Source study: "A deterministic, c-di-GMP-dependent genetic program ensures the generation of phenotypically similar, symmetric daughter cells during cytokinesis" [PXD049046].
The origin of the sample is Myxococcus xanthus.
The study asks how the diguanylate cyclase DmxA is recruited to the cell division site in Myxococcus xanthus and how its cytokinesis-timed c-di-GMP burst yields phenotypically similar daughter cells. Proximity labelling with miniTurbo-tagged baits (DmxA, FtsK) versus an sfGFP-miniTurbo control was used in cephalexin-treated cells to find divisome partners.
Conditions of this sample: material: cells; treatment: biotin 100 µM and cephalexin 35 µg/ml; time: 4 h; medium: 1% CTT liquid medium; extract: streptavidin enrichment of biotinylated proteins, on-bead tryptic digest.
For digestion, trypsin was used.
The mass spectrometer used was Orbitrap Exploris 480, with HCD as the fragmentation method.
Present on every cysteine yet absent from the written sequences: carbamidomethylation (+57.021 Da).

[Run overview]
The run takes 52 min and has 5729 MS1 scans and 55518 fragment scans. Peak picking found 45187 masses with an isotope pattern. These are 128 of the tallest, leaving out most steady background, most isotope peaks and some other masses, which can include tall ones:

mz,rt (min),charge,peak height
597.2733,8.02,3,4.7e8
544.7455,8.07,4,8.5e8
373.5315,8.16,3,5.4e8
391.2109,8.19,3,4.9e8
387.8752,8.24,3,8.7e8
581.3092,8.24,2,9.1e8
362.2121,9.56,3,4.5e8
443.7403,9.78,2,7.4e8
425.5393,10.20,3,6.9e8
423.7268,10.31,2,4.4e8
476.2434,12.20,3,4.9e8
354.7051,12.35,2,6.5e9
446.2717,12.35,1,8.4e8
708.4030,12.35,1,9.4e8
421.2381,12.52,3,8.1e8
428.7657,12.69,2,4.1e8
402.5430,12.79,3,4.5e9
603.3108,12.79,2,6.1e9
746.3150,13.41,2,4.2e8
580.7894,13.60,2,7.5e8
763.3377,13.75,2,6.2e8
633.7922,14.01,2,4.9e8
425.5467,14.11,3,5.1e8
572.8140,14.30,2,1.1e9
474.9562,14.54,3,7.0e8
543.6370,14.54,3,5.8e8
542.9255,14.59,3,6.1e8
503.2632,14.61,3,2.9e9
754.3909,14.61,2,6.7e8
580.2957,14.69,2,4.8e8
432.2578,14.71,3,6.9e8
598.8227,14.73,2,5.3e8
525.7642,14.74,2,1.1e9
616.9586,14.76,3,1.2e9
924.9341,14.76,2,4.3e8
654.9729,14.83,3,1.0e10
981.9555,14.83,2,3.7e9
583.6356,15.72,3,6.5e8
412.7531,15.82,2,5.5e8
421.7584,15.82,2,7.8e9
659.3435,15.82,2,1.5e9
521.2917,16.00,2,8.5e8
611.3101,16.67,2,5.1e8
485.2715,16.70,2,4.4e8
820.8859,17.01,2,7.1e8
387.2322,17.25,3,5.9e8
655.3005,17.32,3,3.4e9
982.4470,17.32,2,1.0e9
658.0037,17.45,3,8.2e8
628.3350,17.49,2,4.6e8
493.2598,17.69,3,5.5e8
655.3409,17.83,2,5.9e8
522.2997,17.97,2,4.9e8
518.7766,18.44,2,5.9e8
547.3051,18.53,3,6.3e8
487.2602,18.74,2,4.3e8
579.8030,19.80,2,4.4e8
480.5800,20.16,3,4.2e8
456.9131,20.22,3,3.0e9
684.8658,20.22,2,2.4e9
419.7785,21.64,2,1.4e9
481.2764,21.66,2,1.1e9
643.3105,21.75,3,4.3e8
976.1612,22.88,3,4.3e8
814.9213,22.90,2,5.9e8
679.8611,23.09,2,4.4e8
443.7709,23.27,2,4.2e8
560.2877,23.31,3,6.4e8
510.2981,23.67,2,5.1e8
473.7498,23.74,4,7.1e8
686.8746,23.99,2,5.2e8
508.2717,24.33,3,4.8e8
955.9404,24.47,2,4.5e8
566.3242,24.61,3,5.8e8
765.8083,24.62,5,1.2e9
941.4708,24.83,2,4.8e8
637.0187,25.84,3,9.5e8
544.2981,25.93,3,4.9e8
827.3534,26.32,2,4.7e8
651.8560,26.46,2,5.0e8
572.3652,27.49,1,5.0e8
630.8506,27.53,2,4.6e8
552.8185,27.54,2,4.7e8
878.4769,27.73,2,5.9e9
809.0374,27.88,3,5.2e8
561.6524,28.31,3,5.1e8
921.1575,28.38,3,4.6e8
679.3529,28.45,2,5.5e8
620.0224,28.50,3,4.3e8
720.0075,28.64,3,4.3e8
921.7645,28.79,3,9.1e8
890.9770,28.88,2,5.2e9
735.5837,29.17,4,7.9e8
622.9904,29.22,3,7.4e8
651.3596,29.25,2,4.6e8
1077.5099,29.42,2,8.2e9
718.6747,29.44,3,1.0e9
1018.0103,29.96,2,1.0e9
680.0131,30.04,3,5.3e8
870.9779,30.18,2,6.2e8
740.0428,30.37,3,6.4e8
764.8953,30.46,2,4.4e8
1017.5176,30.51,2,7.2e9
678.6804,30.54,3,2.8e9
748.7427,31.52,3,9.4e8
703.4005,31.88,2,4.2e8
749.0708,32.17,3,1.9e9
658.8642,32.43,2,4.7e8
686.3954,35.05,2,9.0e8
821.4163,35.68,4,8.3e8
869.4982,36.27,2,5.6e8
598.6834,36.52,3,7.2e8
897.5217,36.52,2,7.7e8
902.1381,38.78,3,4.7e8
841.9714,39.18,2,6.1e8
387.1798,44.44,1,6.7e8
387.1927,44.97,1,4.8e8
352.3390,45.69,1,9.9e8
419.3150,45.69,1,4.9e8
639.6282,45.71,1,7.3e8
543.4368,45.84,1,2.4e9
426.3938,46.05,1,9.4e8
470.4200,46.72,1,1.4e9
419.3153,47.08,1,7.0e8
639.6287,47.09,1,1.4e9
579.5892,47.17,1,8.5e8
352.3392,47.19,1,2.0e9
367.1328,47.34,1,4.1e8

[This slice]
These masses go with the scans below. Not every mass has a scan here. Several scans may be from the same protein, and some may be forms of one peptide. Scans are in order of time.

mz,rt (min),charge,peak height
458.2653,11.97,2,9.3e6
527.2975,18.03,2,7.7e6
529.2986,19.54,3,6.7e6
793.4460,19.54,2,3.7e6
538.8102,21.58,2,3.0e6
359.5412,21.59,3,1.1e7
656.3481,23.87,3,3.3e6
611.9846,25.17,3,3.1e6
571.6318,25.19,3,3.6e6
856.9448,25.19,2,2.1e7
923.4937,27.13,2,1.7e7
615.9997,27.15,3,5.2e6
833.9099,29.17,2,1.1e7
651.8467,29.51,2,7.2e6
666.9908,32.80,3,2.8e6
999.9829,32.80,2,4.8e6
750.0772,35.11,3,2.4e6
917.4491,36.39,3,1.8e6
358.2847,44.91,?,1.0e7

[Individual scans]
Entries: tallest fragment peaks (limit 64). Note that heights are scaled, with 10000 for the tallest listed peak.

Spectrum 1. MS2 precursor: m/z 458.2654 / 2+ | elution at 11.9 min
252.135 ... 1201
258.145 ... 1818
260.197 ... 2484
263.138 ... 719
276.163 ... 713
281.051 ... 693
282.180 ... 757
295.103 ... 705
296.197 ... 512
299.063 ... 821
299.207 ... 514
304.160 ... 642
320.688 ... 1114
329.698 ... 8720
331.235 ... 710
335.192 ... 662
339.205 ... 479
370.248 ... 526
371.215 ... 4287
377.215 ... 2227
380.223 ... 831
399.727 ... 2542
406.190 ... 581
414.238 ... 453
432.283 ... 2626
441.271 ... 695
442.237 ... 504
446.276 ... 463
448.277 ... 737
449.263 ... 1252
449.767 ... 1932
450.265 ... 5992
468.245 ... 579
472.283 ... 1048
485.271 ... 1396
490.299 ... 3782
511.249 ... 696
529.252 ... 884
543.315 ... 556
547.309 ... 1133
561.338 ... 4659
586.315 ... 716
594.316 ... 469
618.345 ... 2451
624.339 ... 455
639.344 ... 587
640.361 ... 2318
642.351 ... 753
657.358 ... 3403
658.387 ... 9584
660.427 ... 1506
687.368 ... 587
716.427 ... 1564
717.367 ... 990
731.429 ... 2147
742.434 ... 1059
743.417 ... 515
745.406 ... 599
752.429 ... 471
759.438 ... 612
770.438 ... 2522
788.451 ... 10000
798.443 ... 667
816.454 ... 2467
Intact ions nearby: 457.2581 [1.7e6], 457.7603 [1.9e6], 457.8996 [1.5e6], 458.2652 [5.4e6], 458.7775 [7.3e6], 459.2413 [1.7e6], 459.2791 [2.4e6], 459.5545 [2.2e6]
What it could be:
- VGTPAITTR 0.99
From: Serine hydroxymethyltransferase (glyA, Q1D345)
What each peak is: 658.387 y6; 329.698 y6²⁺; 561.338 y5; 371.215 y7-H2O²⁺; 490.299 y4; 399.727 y8-H2O²⁺; 816.454 y8; 640.361 b7; 377.215 y3; 258.145 b3; 449.263 precursor-H2O²⁺; 320.688 y6-H2O²⁺; 472.283 y4-H2O; 380.223 y7²⁺; 282.180 int(PAI); 276.163 y2; 798.443 y8-H2O; 759.438 y7

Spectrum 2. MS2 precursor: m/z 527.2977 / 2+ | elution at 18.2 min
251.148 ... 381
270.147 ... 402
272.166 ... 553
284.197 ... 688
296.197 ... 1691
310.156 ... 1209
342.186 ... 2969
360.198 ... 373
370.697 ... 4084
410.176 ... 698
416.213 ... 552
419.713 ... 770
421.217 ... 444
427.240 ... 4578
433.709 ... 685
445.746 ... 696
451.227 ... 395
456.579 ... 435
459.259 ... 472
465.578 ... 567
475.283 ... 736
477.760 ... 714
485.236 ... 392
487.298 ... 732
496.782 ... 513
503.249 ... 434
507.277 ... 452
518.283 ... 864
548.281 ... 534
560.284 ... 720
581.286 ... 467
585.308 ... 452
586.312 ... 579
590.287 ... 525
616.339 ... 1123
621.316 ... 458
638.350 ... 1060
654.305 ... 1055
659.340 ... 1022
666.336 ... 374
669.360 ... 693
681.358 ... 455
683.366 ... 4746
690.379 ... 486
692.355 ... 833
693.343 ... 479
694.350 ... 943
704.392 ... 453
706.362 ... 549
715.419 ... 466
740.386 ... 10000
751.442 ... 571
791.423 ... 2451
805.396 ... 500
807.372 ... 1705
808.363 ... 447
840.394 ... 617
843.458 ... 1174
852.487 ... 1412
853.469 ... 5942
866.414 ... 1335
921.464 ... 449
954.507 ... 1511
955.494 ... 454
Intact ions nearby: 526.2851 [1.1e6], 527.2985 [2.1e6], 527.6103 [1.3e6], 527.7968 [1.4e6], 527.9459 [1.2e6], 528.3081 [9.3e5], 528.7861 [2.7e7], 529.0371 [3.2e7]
What it could be:
- VTLGPK[Biotin]GR 0.80
From: Chaperonin GroEL 2 (groEL2, Q1D2S1) (or a close relative), if the peptide is right
What each peak is: 740.386 y5; 853.469 y6; 683.366 y4; 427.240 y6²⁺; 370.697 y5²⁺; 342.186 y4²⁺; 296.197 b3-H2O; 477.760 y7²⁺; 586.312 y3; 666.336 y4-NH3

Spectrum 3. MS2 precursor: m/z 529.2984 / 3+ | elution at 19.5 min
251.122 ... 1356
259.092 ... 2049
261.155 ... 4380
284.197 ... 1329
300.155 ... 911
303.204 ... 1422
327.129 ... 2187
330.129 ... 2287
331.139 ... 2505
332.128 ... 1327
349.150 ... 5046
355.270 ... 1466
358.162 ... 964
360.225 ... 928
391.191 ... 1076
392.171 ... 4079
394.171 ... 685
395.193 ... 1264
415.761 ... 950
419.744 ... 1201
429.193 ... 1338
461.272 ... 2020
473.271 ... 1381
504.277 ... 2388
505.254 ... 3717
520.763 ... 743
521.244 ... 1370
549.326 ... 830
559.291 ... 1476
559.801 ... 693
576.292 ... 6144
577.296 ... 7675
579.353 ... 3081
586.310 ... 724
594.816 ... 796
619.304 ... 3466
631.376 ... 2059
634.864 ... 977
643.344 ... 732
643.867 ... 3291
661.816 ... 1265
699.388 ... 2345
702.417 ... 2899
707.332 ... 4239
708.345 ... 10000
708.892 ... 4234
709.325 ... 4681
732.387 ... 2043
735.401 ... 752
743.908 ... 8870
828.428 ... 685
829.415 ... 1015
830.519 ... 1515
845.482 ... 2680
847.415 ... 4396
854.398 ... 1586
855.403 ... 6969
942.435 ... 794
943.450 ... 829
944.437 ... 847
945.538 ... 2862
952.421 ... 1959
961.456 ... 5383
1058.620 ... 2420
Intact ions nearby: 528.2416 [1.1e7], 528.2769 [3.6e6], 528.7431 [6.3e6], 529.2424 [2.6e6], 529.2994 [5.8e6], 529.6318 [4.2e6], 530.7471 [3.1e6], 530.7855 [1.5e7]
What it could be:
- VAEEVLDKAGITVNK 0.99
From: Serine hydroxymethyltransferase (glyA, Q1D345)
What each peak is: 743.908 y14²⁺; 261.155 y2; 643.867 y12²⁺; 579.353 y11²⁺; 702.417 y7; 945.538 y9; 1058.620 y10; 699.388 y13-H2O²⁺; 330.129 int(AEE); 631.376 y6; 461.272 y4; 830.519 y8; 473.271 y9²⁺; 429.193 b4; 634.864 y12-H2O²⁺; 358.162 int(EEV); 415.761 y8²⁺; 360.225 y3; 300.155 b3; 735.401 y14-NH3²⁺
Another precursor seems to contribute: NSFMALGCR, 2+, precursor 528.24. Ions: 349.150 b3; 392.171 y3; 505.254 y4; 576.292 y5; 707.332 y6; 854.398 y7

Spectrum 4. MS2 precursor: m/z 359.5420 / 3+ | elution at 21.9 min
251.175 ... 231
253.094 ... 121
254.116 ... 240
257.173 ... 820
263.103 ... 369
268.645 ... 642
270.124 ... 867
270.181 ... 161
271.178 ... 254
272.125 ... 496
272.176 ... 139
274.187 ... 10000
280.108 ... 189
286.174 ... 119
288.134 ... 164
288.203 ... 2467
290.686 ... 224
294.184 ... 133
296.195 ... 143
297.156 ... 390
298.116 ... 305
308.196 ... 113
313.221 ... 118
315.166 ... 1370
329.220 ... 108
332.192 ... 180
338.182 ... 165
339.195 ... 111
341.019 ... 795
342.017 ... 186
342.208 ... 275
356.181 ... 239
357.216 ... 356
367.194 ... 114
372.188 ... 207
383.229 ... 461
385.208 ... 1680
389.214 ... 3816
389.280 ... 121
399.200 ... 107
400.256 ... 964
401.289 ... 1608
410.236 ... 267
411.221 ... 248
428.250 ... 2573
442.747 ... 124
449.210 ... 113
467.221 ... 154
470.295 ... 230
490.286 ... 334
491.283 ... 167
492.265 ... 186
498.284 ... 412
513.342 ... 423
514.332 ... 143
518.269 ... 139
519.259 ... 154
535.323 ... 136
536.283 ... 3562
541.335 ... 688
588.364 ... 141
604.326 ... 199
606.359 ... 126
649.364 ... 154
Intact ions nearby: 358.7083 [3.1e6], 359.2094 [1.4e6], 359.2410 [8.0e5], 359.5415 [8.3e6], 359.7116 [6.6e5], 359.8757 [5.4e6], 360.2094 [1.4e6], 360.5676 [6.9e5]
What it could be:
- AKDILFDVR 0.99
From: Chaperonin GroEL 2 (groEL2, Q1D2S1)
What each peak is: 274.187 y2; 389.214 y3; 536.283 y4; 428.250 b4; 315.166 b3; 400.256 a4; 541.335 b5; 268.645 y4²⁺; 513.342 a5; 297.156 b3-H2O; 263.103 int(FD); 357.216 int(KDI); 410.236 b4-H2O; 411.221 b4-NH3; 470.295 int(KDIL); 372.188 y3-NH3; 649.364 y5; 519.259 y4-NH3; 518.269 y4-H2O; 442.747 b8-H2O²⁺

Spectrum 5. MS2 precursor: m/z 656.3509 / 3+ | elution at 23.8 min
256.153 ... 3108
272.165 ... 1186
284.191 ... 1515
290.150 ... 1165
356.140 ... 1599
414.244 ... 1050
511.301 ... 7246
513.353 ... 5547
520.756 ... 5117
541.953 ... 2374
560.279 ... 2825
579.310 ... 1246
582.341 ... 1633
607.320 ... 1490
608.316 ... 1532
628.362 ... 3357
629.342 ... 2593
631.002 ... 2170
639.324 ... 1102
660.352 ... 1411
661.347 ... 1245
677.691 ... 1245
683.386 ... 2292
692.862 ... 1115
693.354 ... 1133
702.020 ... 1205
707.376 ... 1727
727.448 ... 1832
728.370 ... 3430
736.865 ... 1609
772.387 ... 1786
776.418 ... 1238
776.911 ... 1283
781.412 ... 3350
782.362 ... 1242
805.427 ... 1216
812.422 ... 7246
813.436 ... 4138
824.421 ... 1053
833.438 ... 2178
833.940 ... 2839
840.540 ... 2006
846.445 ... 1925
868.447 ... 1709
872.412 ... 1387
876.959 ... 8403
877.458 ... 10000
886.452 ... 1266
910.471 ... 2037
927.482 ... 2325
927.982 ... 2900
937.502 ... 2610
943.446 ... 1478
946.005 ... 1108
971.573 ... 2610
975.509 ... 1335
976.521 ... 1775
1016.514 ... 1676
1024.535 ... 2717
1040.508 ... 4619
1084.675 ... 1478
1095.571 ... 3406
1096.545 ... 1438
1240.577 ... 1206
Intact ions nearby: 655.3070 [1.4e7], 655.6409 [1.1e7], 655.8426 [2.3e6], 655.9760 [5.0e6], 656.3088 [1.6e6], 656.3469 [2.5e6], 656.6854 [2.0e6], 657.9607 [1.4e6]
What it could be:
- LTSGGTDNHLMLVDLRPK 0.99
From: Serine hydroxymethyltransferase (glyA, Q1D345)
What each peak is: 877.458 y16²⁺ iso1; 876.959 y16²⁺; 513.353 y4; 927.982 y17²⁺ iso1; 833.940 y15²⁺ iso1; 971.573 y8; 927.482 y17²⁺; 833.438 y15²⁺; 840.540 y7; 727.448 y6; 868.447 y16-NH3²⁺; 1084.675 y9; 776.418 y13²⁺; 824.421 y15-H2O²⁺
Another precursor seems to contribute: RGQGPETTIVHHAAPAPVAASVGVEYTAPAAPR, 5+, precursor 656.55. Ions: 414.244 y4; 511.301 y5; 582.341 y6; 683.386 y7; 846.445 y8

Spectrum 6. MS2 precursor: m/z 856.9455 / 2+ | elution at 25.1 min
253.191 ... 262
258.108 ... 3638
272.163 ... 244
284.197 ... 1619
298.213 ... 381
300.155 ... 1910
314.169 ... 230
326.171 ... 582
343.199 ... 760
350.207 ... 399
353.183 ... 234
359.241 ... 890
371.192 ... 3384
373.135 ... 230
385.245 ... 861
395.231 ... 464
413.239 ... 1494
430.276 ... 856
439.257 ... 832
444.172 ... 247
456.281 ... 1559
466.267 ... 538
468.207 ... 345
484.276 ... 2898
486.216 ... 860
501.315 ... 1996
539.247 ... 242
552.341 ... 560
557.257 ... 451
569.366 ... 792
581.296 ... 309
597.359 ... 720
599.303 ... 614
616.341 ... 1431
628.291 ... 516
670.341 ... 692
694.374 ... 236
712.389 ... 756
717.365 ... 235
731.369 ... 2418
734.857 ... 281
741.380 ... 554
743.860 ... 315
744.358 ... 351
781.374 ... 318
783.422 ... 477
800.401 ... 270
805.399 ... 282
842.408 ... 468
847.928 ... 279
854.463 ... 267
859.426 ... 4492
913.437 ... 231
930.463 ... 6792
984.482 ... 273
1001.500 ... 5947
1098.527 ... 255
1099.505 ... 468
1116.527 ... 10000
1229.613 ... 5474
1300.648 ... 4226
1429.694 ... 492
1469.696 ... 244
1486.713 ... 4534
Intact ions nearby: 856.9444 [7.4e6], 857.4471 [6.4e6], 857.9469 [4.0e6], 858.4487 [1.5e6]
What it could be:
- LIGEALDAAQDDAALAR 0.99
From: Serine hydroxymethyltransferase (glyA, Q1D345)
What each peak is: 1116.527 y11; 930.463 y9; 1001.500 y10; 1229.613 y12; 1486.713 y15; 859.426 y8; 1300.648 y13; 258.108 int(GEA); 371.192 int(IGEA); 484.276 b5; 731.369 y7; 501.315 y5; 300.155 int(IGE); 284.197 b3; 456.281 a5; 413.239 b4; 616.341 y6; 359.241 y3; 385.245 a4; 430.276 y4; 569.366 a6; 712.389 b7; 597.359 b6; 466.267 b5-H2O; 1429.694 y14; 783.422 b8; 1099.505 y11-NH3; 395.231 b4-H2O; 744.358 y15²⁺ iso1; 743.860 y15²⁺; 734.857 y15-H2O²⁺; 984.482 y10-NH3; 800.401 y16²⁺; 854.463 b9; 1098.527 y11-H2O; 1469.696 y15-NH3; 694.374 b7-H2O; 913.437 y9-NH3; 314.169 int(EAL); 373.135 int(DDAA)

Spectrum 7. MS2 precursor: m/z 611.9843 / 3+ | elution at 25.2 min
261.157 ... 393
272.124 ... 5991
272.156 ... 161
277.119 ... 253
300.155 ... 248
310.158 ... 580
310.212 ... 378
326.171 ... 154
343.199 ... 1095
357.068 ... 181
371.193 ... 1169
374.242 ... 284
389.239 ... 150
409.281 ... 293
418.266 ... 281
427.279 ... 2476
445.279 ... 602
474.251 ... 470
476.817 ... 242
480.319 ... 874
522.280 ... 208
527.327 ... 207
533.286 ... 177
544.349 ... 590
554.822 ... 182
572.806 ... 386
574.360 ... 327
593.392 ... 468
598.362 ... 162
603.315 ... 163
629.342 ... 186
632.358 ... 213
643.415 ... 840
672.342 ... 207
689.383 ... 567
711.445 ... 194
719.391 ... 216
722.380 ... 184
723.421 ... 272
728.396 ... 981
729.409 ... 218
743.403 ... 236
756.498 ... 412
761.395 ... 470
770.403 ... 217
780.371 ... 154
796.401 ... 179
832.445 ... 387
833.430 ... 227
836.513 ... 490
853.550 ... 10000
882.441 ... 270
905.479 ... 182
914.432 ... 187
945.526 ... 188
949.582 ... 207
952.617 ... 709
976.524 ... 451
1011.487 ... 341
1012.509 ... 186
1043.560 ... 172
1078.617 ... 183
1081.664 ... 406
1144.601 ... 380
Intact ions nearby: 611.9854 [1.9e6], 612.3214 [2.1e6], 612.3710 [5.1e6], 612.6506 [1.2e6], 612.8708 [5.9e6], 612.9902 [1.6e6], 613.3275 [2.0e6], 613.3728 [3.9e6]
What it could be:
- SFGSPTITK[Biotin]DGVTVAK 0.40
From: Chaperonin GroEL 2 (groEL2, Q1D2S1) (or a close relative), if the peptide is right
What each peak is: 728.396 y12²⁺; 689.383 y7; 572.806 y9²⁺; 1144.601 y9; 574.360 y6; 418.266 y4; 719.391 y12-H2O²⁺; 522.280 y8²⁺; 672.342 b7-H2O; 629.342 y10²⁺; 1043.560 y8

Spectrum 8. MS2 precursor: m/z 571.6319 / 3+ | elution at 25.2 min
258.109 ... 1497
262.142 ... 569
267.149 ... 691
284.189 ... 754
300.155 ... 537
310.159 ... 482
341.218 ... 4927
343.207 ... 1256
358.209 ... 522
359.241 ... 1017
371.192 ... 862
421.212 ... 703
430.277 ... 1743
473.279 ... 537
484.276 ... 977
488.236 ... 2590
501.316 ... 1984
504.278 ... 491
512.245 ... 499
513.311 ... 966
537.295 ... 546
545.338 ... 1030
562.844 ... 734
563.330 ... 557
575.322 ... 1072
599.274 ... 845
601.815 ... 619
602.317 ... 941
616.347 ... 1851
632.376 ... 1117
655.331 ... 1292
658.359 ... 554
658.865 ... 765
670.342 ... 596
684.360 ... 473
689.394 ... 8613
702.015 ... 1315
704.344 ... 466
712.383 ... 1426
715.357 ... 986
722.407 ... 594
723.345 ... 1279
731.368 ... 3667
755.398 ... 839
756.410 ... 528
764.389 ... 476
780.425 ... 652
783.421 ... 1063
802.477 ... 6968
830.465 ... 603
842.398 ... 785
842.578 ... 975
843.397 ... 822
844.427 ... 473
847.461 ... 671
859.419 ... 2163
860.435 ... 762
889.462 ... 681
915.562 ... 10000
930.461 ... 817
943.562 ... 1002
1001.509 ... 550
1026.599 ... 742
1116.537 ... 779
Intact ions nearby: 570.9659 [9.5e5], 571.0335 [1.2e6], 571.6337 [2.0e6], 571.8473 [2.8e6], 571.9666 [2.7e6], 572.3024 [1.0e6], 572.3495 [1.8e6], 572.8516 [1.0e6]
The same neutral mass as scan 6, in a different charge state and at about the same time. The peaks in common include that scan's y4, y5, y6, y7, y8, y9, y10 and y11.
What it could be:
- LIGEALDAAQDDAALAR 0.99
From: Serine hydroxymethyltransferase (glyA, Q1D345)
What each peak is: 731.368 y7; 859.419 y8; 501.316 y5; 616.347 y6; 430.277 y4; 258.109 int(GEA); 712.383 b7; 783.421 b8; 359.241 y3; 715.357 y14²⁺; 484.276 b5; 371.192 int(IGEA); 843.397 y8-NH3 iso1; 930.461 y9; 842.398 y8-NH3; 1116.537 y11; 421.212 y8-H2O²⁺; 1001.509 y10; 300.155 int(IGE)

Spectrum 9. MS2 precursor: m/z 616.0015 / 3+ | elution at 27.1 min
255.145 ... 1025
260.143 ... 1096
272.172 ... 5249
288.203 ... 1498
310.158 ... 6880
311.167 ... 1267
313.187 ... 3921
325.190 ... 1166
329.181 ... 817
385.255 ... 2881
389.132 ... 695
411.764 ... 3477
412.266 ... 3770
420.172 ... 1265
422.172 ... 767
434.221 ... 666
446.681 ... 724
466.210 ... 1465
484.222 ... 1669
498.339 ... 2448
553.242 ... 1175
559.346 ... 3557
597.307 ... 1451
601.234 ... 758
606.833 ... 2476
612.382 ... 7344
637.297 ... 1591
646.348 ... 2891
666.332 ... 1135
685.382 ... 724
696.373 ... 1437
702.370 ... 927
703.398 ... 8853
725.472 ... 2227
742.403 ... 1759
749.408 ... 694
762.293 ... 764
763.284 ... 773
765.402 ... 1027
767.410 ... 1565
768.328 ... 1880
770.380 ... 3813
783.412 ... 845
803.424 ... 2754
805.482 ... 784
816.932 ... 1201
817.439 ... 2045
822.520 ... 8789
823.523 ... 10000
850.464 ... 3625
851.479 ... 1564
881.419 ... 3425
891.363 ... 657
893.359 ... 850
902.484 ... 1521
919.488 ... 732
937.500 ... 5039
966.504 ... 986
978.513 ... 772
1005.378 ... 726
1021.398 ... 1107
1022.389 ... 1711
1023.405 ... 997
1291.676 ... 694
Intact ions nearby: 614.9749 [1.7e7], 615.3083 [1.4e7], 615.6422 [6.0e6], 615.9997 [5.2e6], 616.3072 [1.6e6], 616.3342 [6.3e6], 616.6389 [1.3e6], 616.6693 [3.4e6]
What it could be:
- NVVIEK[Biotin]SFGSPTITK 0.90
From: Chaperonin GroEL 2 (groEL2, Q1D2S1) (or a close relative)
What each peak is: 703.398 y7; 937.500 y9; 313.187 b3; 850.464 y8; 559.346 y5; 646.348 y10²⁺; 817.439 y13²⁺ iso1; 767.410 y12²⁺; 597.307 int(IEK[Biotin]); 696.373 int(VIEK[Biotin]); 816.932 y13²⁺; 978.513 b7-H2O; 919.488 y9-H2O; 685.382 y7-H2O; 1291.676 y10

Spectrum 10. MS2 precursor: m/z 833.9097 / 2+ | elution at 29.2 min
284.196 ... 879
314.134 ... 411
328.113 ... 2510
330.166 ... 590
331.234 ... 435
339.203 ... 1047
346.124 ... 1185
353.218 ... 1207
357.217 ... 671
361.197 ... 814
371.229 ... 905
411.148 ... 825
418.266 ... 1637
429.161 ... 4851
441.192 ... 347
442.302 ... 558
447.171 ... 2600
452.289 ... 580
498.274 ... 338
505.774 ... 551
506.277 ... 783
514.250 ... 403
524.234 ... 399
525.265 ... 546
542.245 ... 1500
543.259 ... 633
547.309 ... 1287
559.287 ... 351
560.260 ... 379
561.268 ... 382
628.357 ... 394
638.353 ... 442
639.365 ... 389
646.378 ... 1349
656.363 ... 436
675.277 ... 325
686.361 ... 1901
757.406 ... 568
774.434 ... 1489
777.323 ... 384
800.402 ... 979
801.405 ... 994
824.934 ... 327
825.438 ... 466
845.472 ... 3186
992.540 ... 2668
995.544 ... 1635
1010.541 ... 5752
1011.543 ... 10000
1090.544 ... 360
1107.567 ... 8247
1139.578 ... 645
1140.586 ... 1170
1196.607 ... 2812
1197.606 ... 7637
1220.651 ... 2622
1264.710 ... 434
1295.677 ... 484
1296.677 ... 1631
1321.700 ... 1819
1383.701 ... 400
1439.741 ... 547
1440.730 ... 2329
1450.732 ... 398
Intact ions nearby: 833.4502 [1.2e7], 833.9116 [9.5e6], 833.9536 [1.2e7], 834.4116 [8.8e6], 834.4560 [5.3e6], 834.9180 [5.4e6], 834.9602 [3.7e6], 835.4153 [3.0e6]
What it could be:
- DTETIDFAQVESLAK 0.99
From: Serine hydroxymethyltransferase (glyA, Q1D345)
What each peak is: 1107.567 y10; 429.161 b4-H2O; 845.472 y8; 992.540 y9; 1220.651 y11; 447.171 b4; 328.113 b3-H2O; 1321.700 y12; 418.266 y4; 542.245 b5-H2O; 774.434 y7; 646.378 y6; 547.309 y5; 346.124 b3; 330.166 int(TID); 757.406 y7-NH3; 331.234 y3; 1450.732 y13; 560.260 b5; 1090.544 y10-NH3; 675.277 b6
Another precursor seems to contribute: LLGSVGEPINPEVWR, 2+, precursor 833.45. Ions: 284.196 b3; 361.197 y2; 371.229 b4; 656.363 b7; 686.361 y5; 800.402 y6; 1010.541 y8; 1139.578 y9; 1196.607 y10; 1295.677 y11

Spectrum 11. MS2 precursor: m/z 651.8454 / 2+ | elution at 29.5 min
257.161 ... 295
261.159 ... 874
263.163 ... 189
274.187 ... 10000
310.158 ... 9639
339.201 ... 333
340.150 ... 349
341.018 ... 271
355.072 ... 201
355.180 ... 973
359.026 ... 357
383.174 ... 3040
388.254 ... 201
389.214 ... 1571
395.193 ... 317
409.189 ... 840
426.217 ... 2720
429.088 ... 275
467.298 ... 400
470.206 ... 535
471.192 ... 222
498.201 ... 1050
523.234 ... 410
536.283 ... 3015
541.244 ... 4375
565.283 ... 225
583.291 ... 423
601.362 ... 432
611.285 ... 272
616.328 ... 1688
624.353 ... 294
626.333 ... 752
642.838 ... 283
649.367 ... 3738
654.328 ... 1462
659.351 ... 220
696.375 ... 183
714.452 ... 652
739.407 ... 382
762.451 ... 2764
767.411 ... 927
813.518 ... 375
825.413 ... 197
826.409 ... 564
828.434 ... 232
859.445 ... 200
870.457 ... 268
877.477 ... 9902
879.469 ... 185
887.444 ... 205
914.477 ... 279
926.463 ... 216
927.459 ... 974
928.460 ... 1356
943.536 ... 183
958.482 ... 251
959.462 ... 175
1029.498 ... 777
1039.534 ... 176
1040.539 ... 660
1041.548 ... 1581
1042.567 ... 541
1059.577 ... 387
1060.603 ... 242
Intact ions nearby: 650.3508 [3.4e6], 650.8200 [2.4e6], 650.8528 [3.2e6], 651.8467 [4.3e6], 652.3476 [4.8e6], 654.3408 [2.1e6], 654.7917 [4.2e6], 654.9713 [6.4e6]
Against scan 4, this peptide measures about 226.07 Da heavier. Shared peaks include that scan's y2, y3, y4 and y5. Moved by the same mass: scan 4's b3 to 541.244, b4 to 654.328, b5 to 767.411.
What it could be:
- AK[Biotin]DILFDVR 0.90
From: Chaperonin GroEL 2 (groEL2, Q1D2S1)
What each peak is: 274.187 y2; 877.477 y7; 541.244 b3; 649.367 y5; 536.283 y4; 762.451 y6; 426.217 b2; 616.328 y8²⁺; 389.214 y3; 654.328 b4; 767.411 b5; 261.159 int(LF); 409.189 b2-NH3; 1029.498 b7; 626.333 a4; 470.206 int(K[Biotin]D); 583.291 int(K[Biotin]DI); 523.234 b3-H2O; 257.161 y2-NH3; 642.838 precursor-H2O²⁺; 914.477 b6; 696.375 int(K[Biotin]DIL)

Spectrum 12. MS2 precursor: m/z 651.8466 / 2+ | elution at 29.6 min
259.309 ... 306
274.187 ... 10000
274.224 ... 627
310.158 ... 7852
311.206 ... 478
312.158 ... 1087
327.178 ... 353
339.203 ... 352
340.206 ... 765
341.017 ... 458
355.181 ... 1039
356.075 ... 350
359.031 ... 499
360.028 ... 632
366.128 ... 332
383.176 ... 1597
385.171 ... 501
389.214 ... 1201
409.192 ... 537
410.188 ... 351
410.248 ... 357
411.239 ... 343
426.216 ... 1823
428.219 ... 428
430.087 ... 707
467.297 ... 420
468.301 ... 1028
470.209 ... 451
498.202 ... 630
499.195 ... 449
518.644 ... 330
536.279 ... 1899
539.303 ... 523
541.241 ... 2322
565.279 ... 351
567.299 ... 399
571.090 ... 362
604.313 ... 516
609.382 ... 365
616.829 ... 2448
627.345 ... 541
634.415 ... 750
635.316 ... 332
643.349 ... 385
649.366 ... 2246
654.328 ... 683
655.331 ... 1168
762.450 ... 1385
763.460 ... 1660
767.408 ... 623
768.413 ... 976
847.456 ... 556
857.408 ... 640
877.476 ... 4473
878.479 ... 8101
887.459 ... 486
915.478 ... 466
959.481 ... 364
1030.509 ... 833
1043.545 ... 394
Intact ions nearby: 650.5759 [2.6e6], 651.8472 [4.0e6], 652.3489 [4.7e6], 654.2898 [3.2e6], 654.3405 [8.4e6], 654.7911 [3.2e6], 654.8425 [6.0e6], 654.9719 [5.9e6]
Same precursor as scan 11 and at about the same time. Shared peaks include that scan's b4, b5, y2, y3, y4, y5, y6 and y7.
What it could be:
- AK[Biotin]DILFDVR 0.90
From: Chaperonin GroEL 2 (groEL2, Q1D2S1)
What each peak is: 274.187 y2; 877.476 y7; 541.241 b3; 649.366 y5; 536.279 y4; 426.216 b2; 762.450 y6; 389.214 y3; 654.328 b4; 767.408 b5; 409.192 b2-NH3

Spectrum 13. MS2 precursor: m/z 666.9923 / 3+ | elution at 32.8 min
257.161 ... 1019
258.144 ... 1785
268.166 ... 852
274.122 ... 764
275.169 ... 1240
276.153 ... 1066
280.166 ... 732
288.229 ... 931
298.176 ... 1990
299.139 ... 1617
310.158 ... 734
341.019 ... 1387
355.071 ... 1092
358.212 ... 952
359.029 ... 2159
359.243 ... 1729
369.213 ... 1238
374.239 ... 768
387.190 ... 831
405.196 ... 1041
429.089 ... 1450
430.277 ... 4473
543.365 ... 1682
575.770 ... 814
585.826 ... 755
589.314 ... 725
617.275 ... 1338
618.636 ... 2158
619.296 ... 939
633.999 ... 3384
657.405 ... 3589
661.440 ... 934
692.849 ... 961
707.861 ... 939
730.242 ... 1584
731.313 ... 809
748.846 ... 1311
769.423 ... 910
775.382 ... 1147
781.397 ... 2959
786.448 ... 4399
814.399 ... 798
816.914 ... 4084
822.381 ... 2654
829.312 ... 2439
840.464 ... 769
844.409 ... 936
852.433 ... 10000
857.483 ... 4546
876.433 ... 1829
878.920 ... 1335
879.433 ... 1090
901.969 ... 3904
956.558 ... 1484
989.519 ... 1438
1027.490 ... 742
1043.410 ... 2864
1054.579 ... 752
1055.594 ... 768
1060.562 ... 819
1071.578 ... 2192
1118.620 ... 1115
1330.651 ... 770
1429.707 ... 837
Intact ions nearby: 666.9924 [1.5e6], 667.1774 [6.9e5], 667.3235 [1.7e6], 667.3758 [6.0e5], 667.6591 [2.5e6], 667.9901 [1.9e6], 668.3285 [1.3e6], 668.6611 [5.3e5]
What it could be:
- YYGGCEVVDVAENLAIAR 0.99
From: Serine hydroxymethyltransferase (glyA, Q1D345)
What each peak is: 857.483 y8; 430.277 y4; 786.448 y7; 657.405 y6; 1043.410 b9; 829.312 b7; 1071.578 y10; 359.243 y3; 543.365 y5; 299.139 a2; 730.242 b6; 956.558 y9; 769.423 y7-NH3; 840.464 y8-NH3; 585.826 y11²⁺

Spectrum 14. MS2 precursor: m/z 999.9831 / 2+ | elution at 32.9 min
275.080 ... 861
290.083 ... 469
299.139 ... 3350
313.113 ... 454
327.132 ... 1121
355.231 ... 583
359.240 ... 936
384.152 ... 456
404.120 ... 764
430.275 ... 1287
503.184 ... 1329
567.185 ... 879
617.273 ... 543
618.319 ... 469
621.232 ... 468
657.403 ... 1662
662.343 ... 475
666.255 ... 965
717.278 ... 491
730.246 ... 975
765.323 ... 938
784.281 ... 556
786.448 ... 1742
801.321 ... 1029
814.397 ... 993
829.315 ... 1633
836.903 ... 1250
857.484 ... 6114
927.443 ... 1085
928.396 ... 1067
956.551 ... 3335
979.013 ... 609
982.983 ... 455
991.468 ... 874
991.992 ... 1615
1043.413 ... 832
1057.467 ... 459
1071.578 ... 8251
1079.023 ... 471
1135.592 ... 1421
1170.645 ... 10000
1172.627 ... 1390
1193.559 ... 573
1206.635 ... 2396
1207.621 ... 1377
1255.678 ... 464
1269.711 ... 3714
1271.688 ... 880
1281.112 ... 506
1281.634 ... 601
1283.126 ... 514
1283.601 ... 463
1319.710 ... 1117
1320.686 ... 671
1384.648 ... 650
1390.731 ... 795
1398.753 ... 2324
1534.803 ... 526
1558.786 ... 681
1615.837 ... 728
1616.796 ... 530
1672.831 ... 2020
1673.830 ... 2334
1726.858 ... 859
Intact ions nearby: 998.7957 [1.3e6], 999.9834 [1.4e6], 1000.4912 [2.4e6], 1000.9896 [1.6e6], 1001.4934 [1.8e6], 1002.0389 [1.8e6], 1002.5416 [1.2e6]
The same neutral mass as scan 13, in a different charge state and at about the same time. Shared peaks include that scan's b9, y3, y4, y6, y7, y8, y9 and y10.
What it could be:
- YYGGCEVVDVAENLAIAR 0.99
From: Serine hydroxymethyltransferase (glyA, Q1D345)
What each peak is: 1170.645 y11; 1071.578 y10; 857.484 y8; 1269.711 y12; 299.139 a2; 956.551 y9; 1673.830 y16 iso1; 1398.753 y13; 1672.831 y16; 786.448 y7; 657.403 y6; 829.315 b7; 430.275 y4; 327.132 b2; 928.396 b8; 801.321 a7; 730.246 b6; 359.240 y3; 991.468 precursor-NH3²⁺; 275.080 int(GGC); 1043.413 b9; 404.120 int(GGCE); 1558.786 y14; 384.152 b3
Another precursor seems to contribute: TFGCGSAIASSSLVTEWVK, 2+, precursor 1000.49. Ions: 1135.592 y10; 1206.635 y11; 1319.710 y12; 1534.803 y15

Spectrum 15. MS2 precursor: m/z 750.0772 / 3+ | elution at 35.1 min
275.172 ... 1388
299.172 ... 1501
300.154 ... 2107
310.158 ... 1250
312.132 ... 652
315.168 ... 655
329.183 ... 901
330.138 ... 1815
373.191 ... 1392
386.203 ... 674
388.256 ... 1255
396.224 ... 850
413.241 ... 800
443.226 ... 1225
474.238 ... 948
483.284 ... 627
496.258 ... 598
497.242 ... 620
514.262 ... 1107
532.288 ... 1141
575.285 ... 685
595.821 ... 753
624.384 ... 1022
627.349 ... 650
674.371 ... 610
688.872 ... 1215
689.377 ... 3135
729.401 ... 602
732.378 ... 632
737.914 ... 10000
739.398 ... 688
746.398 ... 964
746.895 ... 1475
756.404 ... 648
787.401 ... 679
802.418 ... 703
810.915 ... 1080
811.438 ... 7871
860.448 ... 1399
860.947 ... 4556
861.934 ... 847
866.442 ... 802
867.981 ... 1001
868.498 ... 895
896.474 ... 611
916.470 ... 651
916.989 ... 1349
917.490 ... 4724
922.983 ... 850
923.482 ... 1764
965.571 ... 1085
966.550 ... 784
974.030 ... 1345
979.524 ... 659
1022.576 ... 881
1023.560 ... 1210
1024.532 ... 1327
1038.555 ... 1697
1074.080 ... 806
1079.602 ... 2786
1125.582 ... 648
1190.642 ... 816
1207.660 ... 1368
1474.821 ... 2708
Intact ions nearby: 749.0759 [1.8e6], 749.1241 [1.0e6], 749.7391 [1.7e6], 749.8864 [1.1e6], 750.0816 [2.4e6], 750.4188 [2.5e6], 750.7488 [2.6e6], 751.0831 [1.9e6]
What it could be:
- AINSQIFPGIQGGPLMHVIAGK 0.99
From: Serine hydroxymethyltransferase (glyA, Q1D345)
What each peak is: 737.914 y15²⁺; 1079.602 y11; 1474.821 y15; 330.138 int(NSQ); 299.172 b3; 275.172 y3; 1207.660 y12; 388.256 y4; 443.226 int(INSQ); 1023.560 b10-H2O; 514.262 b5; 624.384 y6; 867.981 y17²⁺; 329.183 int(SQI); 868.498 y8; 1022.576 y10; 396.224 int(PGIQ); 1190.642 y12-NH3; 595.821 y12-NH3²⁺; 386.203 b4; 315.168 int(INS); 312.132 int(NSQ-H2O); 627.349 b6; 756.404 b7-H2O; 483.284 y9²⁺; 729.401 y15-NH3²⁺

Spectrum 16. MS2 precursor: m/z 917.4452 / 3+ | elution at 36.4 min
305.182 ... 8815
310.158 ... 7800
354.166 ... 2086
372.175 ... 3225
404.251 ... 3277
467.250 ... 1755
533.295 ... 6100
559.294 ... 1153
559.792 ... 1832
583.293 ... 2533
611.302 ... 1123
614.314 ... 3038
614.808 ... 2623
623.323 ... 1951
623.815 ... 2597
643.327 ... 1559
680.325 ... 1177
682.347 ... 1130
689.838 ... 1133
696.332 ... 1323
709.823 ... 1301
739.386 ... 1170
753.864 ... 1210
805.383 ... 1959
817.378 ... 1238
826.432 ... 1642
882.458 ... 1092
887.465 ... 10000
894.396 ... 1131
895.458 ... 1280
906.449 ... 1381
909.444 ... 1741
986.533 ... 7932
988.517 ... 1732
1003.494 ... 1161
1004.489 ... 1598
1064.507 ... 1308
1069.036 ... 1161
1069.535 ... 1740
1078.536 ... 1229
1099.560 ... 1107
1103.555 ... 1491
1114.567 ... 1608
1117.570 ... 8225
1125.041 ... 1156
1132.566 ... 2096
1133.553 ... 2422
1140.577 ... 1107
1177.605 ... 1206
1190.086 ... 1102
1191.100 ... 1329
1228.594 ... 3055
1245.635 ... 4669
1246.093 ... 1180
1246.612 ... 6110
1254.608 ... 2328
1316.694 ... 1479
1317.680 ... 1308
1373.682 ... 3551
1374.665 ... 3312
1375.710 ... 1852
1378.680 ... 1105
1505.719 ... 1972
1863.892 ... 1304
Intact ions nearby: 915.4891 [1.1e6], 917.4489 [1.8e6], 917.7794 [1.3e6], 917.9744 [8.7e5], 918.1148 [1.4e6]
What it could be:
- EIELENKFENMGAQMVK[Biotin]EVASK 0.90
From: Chaperonin GroEL 2 (groEL2, Q1D2S1)
What each peak is: 887.465 y6; 305.182 y3; 1117.570 y8; 986.533 y7; 1246.612 b10; 533.295 y5; 1245.635 y9; 1373.682 y11; 404.251 y4; 372.175 b3; 1228.594 b10-H2O; 614.314 b5; 614.808 b10-H2O²⁺; 583.293 int(VK[Biotin]E); 1133.553 y18²⁺; 1254.608 y20²⁺; 1132.566 b9; 354.166 b3-H2O; 1505.719 b13; 623.323 y9²⁺; 467.250 b4-H2O; 1069.535 y17²⁺ iso1; 1316.694 y10; 1863.892 b16; 817.378 b14²⁺; 1246.093 y20-NH3²⁺; 680.325 b11-H2O²⁺; 1003.494 b8; 1069.036 y17²⁺; 1125.041 y18-NH3²⁺; 559.294 y8²⁺; 1099.560 y8-H2O; 1190.086 y19²⁺

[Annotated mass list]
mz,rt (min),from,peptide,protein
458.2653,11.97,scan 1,VGTPAITTR,glyA
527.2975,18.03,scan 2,VTLGPK[Biotin]GR (uncertain),"groEL2 (or a close relative), if the peptide is right"
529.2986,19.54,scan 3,VAEEVLDKAGITVNK,glyA
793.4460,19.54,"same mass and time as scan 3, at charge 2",VAEEVLDKAGITVNK,glyA
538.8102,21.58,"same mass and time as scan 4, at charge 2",AKDILFDVR,groEL2
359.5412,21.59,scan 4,AKDILFDVR,groEL2
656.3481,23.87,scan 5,LTSGGTDNHLMLVDLRPK,glyA
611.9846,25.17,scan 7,SFGSPTITK[Biotin]DGVTVAK (only a guess),"groEL2 (or a close relative), if the peptide is right"
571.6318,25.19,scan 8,LIGEALDAAQDDAALAR,glyA
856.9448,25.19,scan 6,LIGEALDAAQDDAALAR,glyA
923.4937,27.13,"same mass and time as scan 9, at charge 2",NVVIEK[Biotin]SFGSPTITK,groEL2 (or a close relative)
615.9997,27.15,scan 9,NVVIEK[Biotin]SFGSPTITK,groEL2 (or a close relative)
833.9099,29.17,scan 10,DTETIDFAQVESLAK,glyA
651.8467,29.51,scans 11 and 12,AK[Biotin]DILFDVR,groEL2
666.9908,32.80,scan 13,YYGGCEVVDVAENLAIAR,glyA
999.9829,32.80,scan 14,YYGGCEVVDVAENLAIAR,glyA
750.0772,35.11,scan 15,AINSQIFPGIQGGPLMHVIAGK,glyA
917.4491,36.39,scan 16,EIELENKFENMGAQMVK[Biotin]EVASK,groEL2
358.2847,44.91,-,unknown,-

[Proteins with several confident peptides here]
- Scans 1, 3, 5, 6, 8, 10, 13, 14 and 15: 7 peptides of Serine hydroxymethyltransferase (glyA, Q1D345). These scans cover residues 63-80, 149-163, 248-269, 306-323, 329-343, 361-369 and 382-398 of its 418 residues.
- Scans 4, 9, 11, 12 and 16: 3 peptides of Chaperonin GroEL 2 (groEL2, Q1D2S1). These scans cover residues 2-10, 36-50 and 58-79 of its 549 residues. 1 of the peptides could also come from a close relative. Scans 2 and 7 may belong here too.